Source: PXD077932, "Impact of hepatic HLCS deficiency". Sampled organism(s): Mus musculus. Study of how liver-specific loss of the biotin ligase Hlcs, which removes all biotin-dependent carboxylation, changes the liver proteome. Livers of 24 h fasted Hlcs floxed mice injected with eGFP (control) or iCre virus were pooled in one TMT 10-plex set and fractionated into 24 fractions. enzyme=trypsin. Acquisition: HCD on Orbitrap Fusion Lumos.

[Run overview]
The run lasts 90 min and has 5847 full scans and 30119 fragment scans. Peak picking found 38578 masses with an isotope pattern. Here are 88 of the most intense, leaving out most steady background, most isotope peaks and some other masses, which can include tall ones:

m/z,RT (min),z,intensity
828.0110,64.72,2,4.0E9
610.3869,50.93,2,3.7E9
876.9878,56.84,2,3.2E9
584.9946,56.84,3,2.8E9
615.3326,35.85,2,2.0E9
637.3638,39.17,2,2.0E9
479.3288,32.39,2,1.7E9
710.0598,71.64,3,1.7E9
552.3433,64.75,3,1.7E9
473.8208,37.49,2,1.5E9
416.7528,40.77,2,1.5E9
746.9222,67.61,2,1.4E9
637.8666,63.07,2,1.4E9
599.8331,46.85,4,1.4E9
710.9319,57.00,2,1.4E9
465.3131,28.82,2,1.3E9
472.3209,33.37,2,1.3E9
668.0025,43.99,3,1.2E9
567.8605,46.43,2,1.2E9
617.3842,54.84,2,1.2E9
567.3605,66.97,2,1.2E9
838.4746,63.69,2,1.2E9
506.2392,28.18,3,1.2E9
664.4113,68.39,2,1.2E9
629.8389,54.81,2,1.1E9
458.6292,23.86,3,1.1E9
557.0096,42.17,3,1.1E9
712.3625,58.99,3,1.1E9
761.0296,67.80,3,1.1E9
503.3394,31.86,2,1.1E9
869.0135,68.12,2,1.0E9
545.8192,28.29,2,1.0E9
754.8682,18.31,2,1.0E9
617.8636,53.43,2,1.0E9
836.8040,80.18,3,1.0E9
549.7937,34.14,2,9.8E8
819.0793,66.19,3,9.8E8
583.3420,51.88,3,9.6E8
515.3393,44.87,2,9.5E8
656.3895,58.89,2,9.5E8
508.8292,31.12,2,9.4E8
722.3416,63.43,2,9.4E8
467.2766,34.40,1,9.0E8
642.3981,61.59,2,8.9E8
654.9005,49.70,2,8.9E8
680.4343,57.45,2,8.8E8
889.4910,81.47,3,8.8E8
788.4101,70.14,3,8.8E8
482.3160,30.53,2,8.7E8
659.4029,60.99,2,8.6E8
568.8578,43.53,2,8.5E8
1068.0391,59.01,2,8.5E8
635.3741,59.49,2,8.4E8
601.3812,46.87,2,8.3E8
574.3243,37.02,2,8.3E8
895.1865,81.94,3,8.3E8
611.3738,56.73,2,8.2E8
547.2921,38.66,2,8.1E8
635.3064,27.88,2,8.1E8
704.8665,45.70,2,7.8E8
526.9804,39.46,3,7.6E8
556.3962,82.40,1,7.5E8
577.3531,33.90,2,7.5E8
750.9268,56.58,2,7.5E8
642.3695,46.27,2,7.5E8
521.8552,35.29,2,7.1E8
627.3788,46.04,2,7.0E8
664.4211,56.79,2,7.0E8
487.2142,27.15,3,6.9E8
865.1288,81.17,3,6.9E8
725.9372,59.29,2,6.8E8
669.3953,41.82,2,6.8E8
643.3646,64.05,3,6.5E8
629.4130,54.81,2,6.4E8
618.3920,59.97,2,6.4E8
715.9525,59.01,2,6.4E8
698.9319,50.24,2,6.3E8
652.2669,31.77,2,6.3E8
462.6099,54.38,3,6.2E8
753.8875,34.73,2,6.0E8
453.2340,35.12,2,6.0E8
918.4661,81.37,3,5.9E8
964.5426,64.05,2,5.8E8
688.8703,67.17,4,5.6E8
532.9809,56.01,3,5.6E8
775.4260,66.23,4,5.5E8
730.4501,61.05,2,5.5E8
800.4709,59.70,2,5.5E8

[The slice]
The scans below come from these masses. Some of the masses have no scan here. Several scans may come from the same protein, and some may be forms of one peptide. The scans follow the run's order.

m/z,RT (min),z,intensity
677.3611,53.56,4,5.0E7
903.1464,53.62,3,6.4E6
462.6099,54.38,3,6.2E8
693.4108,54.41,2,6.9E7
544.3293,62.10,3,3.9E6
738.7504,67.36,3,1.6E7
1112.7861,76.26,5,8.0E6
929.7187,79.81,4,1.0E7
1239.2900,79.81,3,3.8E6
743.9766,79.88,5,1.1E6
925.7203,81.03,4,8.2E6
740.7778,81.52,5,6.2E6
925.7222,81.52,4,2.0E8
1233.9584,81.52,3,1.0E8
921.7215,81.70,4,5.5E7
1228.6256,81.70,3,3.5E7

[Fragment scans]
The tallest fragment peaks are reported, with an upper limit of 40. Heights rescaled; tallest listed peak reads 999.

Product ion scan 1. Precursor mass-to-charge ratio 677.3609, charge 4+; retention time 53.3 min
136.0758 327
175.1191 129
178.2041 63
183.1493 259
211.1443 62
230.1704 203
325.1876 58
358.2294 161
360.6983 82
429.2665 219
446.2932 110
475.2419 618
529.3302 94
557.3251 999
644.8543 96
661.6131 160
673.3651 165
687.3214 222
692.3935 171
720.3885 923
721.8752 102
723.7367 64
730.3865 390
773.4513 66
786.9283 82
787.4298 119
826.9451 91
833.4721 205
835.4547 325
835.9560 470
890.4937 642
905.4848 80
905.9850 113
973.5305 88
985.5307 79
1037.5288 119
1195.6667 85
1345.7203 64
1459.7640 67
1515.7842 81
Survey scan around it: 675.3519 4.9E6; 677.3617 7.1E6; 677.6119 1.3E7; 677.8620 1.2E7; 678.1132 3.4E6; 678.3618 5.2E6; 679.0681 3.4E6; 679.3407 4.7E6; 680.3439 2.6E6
Fragment annotation:
imm(Y) 136.0758
y1 175.1191
int(PI-CO) 183.1493
int(PI) 211.1443
whole tag 230.1704
int(PIN) 325.1876
b1 358.2294
b2 429.2665
y3 475.2419
a3 529.3302
b3 557.3251
y8²⁺ 644.8543
y9²⁺ 673.3651
y5 687.3214
a4 692.3935
b4 720.3885
y10-NH3²⁺ 721.8752
y10²⁺ 730.3865
y11²⁺ 786.9283
y11²⁺ iso1 787.4298
y12-NH3²⁺ 826.9451
b5 833.4721
y12²⁺ 835.4547
y12²⁺ iso1 835.9560
b6 890.4937
b7-CH4SO 973.5305
b7 1037.5288
y9 1345.7203
y10 1459.7640
b12 1515.7842
Candidate: (tmt)-QAQYLGM(ox)PINGPFK(tmt)PDHYR
Probability correct: 99%
Protein: Adenosylhomocysteinase (Ahcy, P50247)

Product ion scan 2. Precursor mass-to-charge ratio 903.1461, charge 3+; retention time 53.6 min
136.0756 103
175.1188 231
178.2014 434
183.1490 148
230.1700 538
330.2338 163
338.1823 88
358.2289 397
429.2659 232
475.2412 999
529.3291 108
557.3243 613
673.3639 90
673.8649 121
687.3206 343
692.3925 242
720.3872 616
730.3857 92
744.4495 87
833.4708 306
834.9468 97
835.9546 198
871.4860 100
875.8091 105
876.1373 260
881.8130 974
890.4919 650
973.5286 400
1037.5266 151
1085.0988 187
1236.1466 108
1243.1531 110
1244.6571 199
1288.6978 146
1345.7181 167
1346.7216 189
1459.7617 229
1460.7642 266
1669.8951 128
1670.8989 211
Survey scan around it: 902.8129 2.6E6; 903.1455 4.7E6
Fragment annotation:
imm(Y) 136.0756
y1 175.1188
whole tag 230.1700
a1 330.2338
y2 338.1823
b1 358.2289
b2 429.2659
y3 475.2412
a3 529.3291
b3 557.3243
y9²⁺ 673.3639
y9²⁺ iso1 673.8649
y5 687.3206
a4 692.3925
b4 720.3872
y10²⁺ 730.3857
b5 833.4708
b6 890.4919
b7-CH4SO 973.5286
b7 1037.5266
y8 1288.6978
y9 1345.7181
y9 iso1 1346.7216
y10 1459.7617
y10 iso1 1460.7642
y12 1669.8951
y12 iso1 1670.8989
Candidate: (tmt)-QAQYLGM(ox)PINGPFK(tmt)PDHYR via the M+1 peak
Probability correct: 98%
Protein: Adenosylhomocysteinase (Ahcy, P50247)

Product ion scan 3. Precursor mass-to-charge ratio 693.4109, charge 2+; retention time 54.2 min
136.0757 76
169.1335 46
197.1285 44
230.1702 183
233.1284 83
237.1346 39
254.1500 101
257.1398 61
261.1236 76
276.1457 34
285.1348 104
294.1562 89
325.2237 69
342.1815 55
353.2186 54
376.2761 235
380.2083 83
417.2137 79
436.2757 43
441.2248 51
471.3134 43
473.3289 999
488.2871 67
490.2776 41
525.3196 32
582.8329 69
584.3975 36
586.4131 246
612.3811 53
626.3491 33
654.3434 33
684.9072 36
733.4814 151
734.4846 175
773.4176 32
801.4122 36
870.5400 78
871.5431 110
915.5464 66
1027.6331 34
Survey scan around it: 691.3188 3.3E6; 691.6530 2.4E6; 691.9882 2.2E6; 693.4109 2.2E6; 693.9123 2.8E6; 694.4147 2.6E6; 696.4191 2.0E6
Fragment annotation:
imm(Y) 136.0757
int(PV-CO) 169.1335
int(PV) 197.1285
whole tag 230.1702
a2 233.1284
int(VH) 237.1346
int(PVG) 254.1500
int(HF-CO) 257.1398
b2 261.1236
int(HF) 285.1348
int(GVH) 294.1562
b3-H2O 342.1815
int(PVGV) 353.2186
y1 376.2761
b4 417.2137
int(GVHF) 441.2248
y2 473.3289
int(PVGVH) 490.2776
y3 586.4131
y4 733.4814
y5 870.5400
Candidate: YPVGVHFLPK(tmt)
Probability correct: 99%
Protein: Adenosylhomocysteinase (Ahcy, P50247)

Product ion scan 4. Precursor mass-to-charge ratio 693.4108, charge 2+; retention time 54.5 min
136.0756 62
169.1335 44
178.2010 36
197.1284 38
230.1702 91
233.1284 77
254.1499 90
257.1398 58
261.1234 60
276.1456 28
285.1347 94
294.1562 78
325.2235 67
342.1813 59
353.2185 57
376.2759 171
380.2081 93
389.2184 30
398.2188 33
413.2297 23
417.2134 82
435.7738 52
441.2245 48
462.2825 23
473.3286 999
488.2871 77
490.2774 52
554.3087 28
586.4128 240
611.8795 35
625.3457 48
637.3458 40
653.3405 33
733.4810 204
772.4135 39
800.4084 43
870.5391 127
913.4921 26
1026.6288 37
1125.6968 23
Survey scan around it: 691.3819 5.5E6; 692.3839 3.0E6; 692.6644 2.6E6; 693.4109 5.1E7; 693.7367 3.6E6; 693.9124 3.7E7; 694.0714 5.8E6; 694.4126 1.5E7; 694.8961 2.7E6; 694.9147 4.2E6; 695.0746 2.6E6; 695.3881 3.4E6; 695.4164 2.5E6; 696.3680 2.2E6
The same precursor as scan 3 and at about the same time. Recurring here: that scan's b2, b4, y1, y2, y3, y4 and y5.
Fragment annotation:
imm(Y) 136.0756
int(PV-CO) 169.1335
int(PV) 197.1284
whole tag 230.1702
a2 233.1284
int(PVG) 254.1499
int(HF-CO) 257.1398
b2 261.1234
int(HF) 285.1347
int(GVH) 294.1562
b3-H2O 342.1813
int(PVGV) 353.2185
y1 376.2759
a4 389.2184
int(HFL) 398.2188
b4 417.2134
y5²⁺ 435.7738
int(GVHF) 441.2245
y2 473.3286
int(PVGVH) 490.2774
y3 586.4128
y9²⁺ 611.8795
a6 625.3457
int(PVGVHF) 637.3458
b6 653.3405
y4 733.4810
a7 772.4135
b7 800.4084
y5 870.5391
b8 913.4921
y7 1026.6288
y8 1125.6968
Candidate: YPVGVHFLPK(tmt)
Probability correct: 99%
Protein: Adenosylhomocysteinase (Ahcy, P50247)

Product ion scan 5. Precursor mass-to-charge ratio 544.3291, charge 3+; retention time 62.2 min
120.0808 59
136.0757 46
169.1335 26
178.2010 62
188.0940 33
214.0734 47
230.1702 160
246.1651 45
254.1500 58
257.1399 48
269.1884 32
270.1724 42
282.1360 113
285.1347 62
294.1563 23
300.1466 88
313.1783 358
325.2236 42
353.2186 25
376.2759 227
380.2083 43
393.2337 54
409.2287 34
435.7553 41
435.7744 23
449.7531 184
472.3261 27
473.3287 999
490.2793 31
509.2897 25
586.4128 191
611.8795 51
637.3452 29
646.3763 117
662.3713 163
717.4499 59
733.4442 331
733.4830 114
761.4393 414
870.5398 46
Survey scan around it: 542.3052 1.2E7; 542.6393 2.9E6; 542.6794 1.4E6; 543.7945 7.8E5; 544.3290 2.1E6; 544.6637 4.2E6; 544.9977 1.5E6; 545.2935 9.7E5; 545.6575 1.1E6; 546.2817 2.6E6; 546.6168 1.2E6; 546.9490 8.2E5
Against scan 3, this peptide measures about 245.16 Da heavier. Recurring here: that scan's y1, y2, y3, y4 and y5. Shifted by that mass: scan 3's b4 to 662.3713.
Fragment annotation:
imm(F) 120.0808
imm(Y) 136.0757
whole tag 230.1702
int(HF-CO) 257.1399
int(HF) 285.1347
int(GVH) 294.1563
y1 376.2759
b1 393.2337
y5²⁺ 435.7744
b6²⁺ 449.7531
y2 473.3287
y3 586.4128
b4 662.3713
a5 733.4442
y4 733.4830
b5 761.4393
y5 870.5398
Candidate: (tmt)-YP(ox)VGVHFLPK(tmt)
Probability correct: 55%
Protein: Adenosylhomocysteinase (Ahcy, P50247), if the peptide is right

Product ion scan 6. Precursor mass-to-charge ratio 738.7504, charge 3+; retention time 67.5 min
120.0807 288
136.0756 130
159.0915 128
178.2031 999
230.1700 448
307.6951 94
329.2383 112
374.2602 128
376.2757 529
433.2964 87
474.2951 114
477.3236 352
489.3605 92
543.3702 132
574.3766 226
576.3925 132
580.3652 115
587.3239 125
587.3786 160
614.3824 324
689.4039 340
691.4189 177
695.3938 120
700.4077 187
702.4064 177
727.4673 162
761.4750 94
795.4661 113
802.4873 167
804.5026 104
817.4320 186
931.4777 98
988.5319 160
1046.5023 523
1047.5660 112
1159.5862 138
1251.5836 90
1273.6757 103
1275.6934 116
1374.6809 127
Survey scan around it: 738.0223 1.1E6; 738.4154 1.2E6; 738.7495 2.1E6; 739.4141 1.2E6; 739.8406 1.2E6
Fragment annotation:
whole tag 230.1700
y3²⁺ 307.6951
y1 376.2757
b2 474.2951
y2 477.3236
b3 587.3786
y3 614.3824
b4 702.4064
y4 727.4673
b5 817.4320
b7 931.4777
b8 1046.5023
b9 1159.5862
b11 1374.6809
Candidate: (tmt)-MILDDGGDLTNLIHTK(tmt)
Probability correct: 90%
Protein: Adenosylhomocysteinase (Ahcy, P50247)

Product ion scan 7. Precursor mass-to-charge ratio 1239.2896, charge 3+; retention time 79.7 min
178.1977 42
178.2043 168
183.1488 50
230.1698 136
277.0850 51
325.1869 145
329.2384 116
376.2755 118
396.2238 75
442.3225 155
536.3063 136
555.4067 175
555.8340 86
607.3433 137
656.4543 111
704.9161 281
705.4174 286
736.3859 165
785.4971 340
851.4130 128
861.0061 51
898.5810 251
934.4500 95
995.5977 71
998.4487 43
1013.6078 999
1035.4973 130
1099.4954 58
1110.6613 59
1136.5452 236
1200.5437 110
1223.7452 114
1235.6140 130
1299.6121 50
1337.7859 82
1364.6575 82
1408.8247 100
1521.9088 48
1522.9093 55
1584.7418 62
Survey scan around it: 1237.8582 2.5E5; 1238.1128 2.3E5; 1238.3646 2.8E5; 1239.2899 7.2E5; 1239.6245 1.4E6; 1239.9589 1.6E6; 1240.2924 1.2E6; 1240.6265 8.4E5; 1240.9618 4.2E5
Fragment annotation:
whole tag 230.1698
int(M(ox)E) 277.0850
int(PIN) 325.1869
b1 329.2384
y1 376.2755
int(PINA) 396.2238
b2 442.3225
y2 536.3063
b3 555.4067
y3 607.3433
b4 656.4543
y4 736.3859
b5 785.4971
y5 851.4130
b6 898.5810
y6-CH4SO 934.4500
b7-H2O 995.5977
y6 998.4487
b7 1013.6078
y7-CH4SO 1035.4973
y7 1099.4954
b8 1110.6613
y8-CH4SO 1136.5452
y8 1200.5437
b9 1223.7452
y9-CH4SO 1235.6140
y9 1299.6121
b10 1337.7859
y10-CH4SO 1364.6575
b11 1408.8247
b12 1521.9088
b12 iso1 1522.9093
y12-CH4SO 1584.7418
Candidate: (tmt)-VIITEIDPINALQAAM(ox)EGYEVTTM(ox)DEAC(cam)K(tmt)
Probability correct: 99%
Protein: Adenosylhomocysteinase (Ahcy, P50247)

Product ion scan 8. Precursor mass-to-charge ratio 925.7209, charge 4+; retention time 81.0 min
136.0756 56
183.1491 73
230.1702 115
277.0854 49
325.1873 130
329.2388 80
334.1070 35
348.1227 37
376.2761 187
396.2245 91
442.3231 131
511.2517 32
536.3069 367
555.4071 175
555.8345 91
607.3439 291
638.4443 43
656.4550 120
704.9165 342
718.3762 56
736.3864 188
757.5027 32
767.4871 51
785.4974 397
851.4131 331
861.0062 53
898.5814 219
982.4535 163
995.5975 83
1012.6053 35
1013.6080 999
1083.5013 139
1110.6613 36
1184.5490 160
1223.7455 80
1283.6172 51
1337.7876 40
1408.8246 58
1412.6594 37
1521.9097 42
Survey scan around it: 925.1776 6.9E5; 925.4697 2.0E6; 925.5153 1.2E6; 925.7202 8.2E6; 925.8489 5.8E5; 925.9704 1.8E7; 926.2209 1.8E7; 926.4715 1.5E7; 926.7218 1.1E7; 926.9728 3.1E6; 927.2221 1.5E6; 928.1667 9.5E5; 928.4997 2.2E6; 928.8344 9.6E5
Against scan 7, this peptide measures about 15.99 Da lighter. Recurring here: that scan's b10, b11, b12, y1, y2, y3, y4 and y5. Shifted by that mass: that scan's y6 to 982.4535, y7 to 1083.5013, y8 to 1184.5490, y9 to 1283.6172.
Fragment annotation:
imm(Y) 136.0756
whole tag 230.1702
int(M(ox)E) 277.0854
int(PIN) 325.1873
b1 329.2388
int(M(ox)EG) 334.1070
int(AM(ox)E) 348.1227
y1 376.2761
int(PINA) 396.2245
b2 442.3231
y2 536.3069
b3 555.4071
y3 607.3439
b4-H2O 638.4443
b4 656.4550
y4-H2O 718.3762
y4 736.3864
a5 757.5027
b5-H2O 767.4871
b5 785.4974
y5 851.4131
b6 898.5814
y6 982.4535
b7-H2O 995.5975
b7 1013.6080
y7 1083.5013
b8 1110.6613
y8 1184.5490
b9 1223.7455
y9 1283.6172
b10 1337.7876
b11 1408.8246
y10 1412.6594
b12 1521.9097
Candidate: (tmt)-VIITEIDPINALQAAM(ox)EGYEVTTMDEAC(cam)K(tmt)
Probability correct: 99%
Protein: Adenosylhomocysteinase (Ahcy, P50247)

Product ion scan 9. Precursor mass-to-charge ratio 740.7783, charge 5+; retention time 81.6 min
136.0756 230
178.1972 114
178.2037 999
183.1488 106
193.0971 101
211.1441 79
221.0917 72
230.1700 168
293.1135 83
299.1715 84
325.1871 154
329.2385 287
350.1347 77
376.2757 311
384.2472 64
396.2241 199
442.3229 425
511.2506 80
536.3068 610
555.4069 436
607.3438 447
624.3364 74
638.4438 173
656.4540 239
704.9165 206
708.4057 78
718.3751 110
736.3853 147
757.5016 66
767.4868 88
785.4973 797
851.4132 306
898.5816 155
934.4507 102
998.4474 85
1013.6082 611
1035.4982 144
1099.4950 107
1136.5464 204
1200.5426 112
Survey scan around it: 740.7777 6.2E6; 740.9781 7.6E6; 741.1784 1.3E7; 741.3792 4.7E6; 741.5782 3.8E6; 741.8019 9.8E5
The same neutral mass as scan 8, in a different charge state. A modification may sit on another residue here, which would move the fragments between the two sites. The peaks in common include scan 8's b5, b6, b7, y1, y2, y3, y4 and y5.
Fragment annotation:
imm(Y) 136.0756
int(PI-CO) 183.1488
int(GY-CO) 193.0971
int(PI) 211.1441
int(GY) 221.0917
whole tag 230.1700
int(YE) 293.1135
int(INA) 299.1715
int(PIN) 325.1871
b1 329.2385
int(EGY) 350.1347
y1 376.2757
int(PINA) 396.2241
b2 442.3229
y2 536.3068
b3 555.4069
y3 607.3438
b4-H2O 638.4438
b4 656.4540
y4-H2O 718.3751
y4 736.3853
a5 757.5016
b5-H2O 767.4868
b5 785.4973
y5 851.4132
b6 898.5816
y6-CH4SO 934.4507
y6 998.4474
b7 1013.6082
y7-CH4SO 1035.4982
y7 1099.4950
y8-CH4SO 1136.5464
y8 1200.5426
Candidate: (tmt)-VIITEIDPINALQAAMEGYEVTTM(ox)DEAC(cam)K(tmt)
Probability correct: 99%
Protein: Adenosylhomocysteinase (Ahcy, P50247)

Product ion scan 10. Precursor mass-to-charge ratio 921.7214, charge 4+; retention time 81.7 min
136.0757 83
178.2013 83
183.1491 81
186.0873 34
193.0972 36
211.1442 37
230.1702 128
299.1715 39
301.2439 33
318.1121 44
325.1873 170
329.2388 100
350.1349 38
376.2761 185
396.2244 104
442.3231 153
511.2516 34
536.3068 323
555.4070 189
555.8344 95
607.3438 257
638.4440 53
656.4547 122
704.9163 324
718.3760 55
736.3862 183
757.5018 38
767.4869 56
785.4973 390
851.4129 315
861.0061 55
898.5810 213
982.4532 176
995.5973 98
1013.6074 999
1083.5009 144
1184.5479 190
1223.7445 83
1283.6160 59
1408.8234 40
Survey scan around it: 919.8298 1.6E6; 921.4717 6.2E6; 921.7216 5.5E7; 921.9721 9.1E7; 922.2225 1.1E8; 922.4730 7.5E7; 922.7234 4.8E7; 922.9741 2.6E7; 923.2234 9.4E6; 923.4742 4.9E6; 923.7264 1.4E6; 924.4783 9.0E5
Compared with scan 8, the neutral mass is about 16.00 Da lighter. The peaks in common include scan 8's y2, y3, y4, y5, y6, y7, y8 and y9.
Fragment annotation:
imm(Y) 136.0757
int(PI-CO) 183.1491
int(NA) 186.0873
int(PI) 211.1442
whole tag 230.1702
int(INA) 299.1715
a1 301.2439
int(MEG) 318.1121
int(PIN) 325.1873
b1 329.2388
int(EGY) 350.1349
y1 376.2761
int(PINA) 396.2244
b2 442.3231
y2 536.3068
b3 555.4070
y3 607.3438
b4-H2O 638.4440
b4 656.4547
y4-H2O 718.3760
y4 736.3862
a5 757.5018
b5-H2O 767.4869
b5 785.4973
y5 851.4129
b6 898.5810
y6 982.4532
b7-H2O 995.5973
b7 1013.6074
y7 1083.5009
y8 1184.5479
b9 1223.7445
y9 1283.6160
b11 1408.8234
Candidate: (tmt)-VIITEIDPINALQAAMEGYEVTTMDEAC(cam)K(tmt)
Probability correct: 99%
Protein: Adenosylhomocysteinase (Ahcy, P50247)

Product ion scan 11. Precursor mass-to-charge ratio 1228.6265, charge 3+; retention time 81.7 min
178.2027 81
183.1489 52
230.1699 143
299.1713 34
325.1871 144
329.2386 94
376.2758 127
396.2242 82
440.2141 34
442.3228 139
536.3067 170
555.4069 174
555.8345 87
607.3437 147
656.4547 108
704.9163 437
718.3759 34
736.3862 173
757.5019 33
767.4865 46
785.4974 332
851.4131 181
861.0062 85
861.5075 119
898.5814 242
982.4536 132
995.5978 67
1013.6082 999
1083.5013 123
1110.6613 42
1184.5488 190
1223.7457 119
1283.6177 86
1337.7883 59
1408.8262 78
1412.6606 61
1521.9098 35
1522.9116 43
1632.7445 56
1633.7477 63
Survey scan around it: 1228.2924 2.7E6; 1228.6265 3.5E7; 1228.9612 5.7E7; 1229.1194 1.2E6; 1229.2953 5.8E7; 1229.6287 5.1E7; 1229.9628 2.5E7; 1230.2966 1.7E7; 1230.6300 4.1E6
The same neutral mass as scan 10, in a different charge state and at about the same time. Recurring here: scan 10's y2, y3, y4, y5, y6, y7, y8 and y9.
Fragment annotation:
whole tag 230.1699
int(INA) 299.1713
int(PIN) 325.1871
b1 329.2386
y1 376.2758
int(PINA) 396.2242
int(DPIN) 440.2141
b2 442.3228
y2 536.3067
b3 555.4069
y3 607.3437
b4 656.4547
y4-H2O 718.3759
y4 736.3862
a5 757.5019
b5-H2O 767.4865
b5 785.4974
y5 851.4131
b6 898.5814
y6 982.4536
b7-H2O 995.5978
b7 1013.6082
y7 1083.5013
b8 1110.6613
y8 1184.5488
b9 1223.7457
y9 1283.6177
b10 1337.7883
b11 1408.8262
y10 1412.6606
b12 1521.9098
b12 iso1 1522.9116
y12 1632.7445
y12 iso1 1633.7477
Candidate: (tmt)-VIITEIDPINALQAAMEGYEVTTMDEAC(cam)K(tmt)
Probability correct: 99%
Protein: Adenosylhomocysteinase (Ahcy, P50247)

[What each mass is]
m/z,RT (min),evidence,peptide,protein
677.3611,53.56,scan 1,(tmt)-QAQYLGM(ox)PINGPFK(tmt)PDHYR,Ahcy
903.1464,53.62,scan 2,(tmt)-QAQYLGM(ox)PINGPFK(tmt)PDHYR via the M+1 peak,Ahcy
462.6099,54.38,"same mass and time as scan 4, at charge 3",YPVGVHFLPK(tmt),Ahcy
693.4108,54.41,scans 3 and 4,YPVGVHFLPK(tmt),Ahcy
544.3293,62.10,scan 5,(tmt)-YP(ox)VGVHFLPK(tmt) (uncertain),"Ahcy, if the peptide is right"
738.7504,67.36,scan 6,(tmt)-MILDDGGDLTNLIHTK(tmt),Ahcy
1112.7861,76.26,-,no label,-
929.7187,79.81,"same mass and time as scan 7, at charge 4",(tmt)-VIITEIDPINALQAAM(ox)EGYEVTTM(ox)DEAC(cam)K(tmt),Ahcy
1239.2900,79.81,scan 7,(tmt)-VIITEIDPINALQAAM(ox)EGYEVTTM(ox)DEAC(cam)K(tmt),Ahcy
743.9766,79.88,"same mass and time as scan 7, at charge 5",(tmt)-VIITEIDPINALQAAM(ox)EGYEVTTM(ox)DEAC(cam)K(tmt),Ahcy
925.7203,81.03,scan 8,(tmt)-VIITEIDPINALQAAM(ox)EGYEVTTMDEAC(cam)K(tmt),Ahcy
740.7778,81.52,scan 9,(tmt)-VIITEIDPINALQAAMEGYEVTTM(ox)DEAC(cam)K(tmt),Ahcy
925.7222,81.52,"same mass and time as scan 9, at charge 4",(tmt)-VIITEIDPINALQAAMEGYEVTTM(ox)DEAC(cam)K(tmt),Ahcy
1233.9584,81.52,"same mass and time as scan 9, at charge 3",(tmt)-VIITEIDPINALQAAMEGYEVTTM(ox)DEAC(cam)K(tmt),Ahcy
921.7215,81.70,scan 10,(tmt)-VIITEIDPINALQAAMEGYEVTTMDEAC(cam)K(tmt),Ahcy
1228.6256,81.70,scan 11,(tmt)-VIITEIDPINALQAAMEGYEVTTMDEAC(cam)K(tmt),Ahcy

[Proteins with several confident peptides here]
- Scans 1, 2, 3, 4, 6, 7, 8, 9, 10 and 11: 4 peptides of Adenosylhomocysteinase (Ahcy, P50247). These scans cover residues 127-142, 239-267, 379-388 and 413-431 of its 432 residues. Scan 5 may belong here too.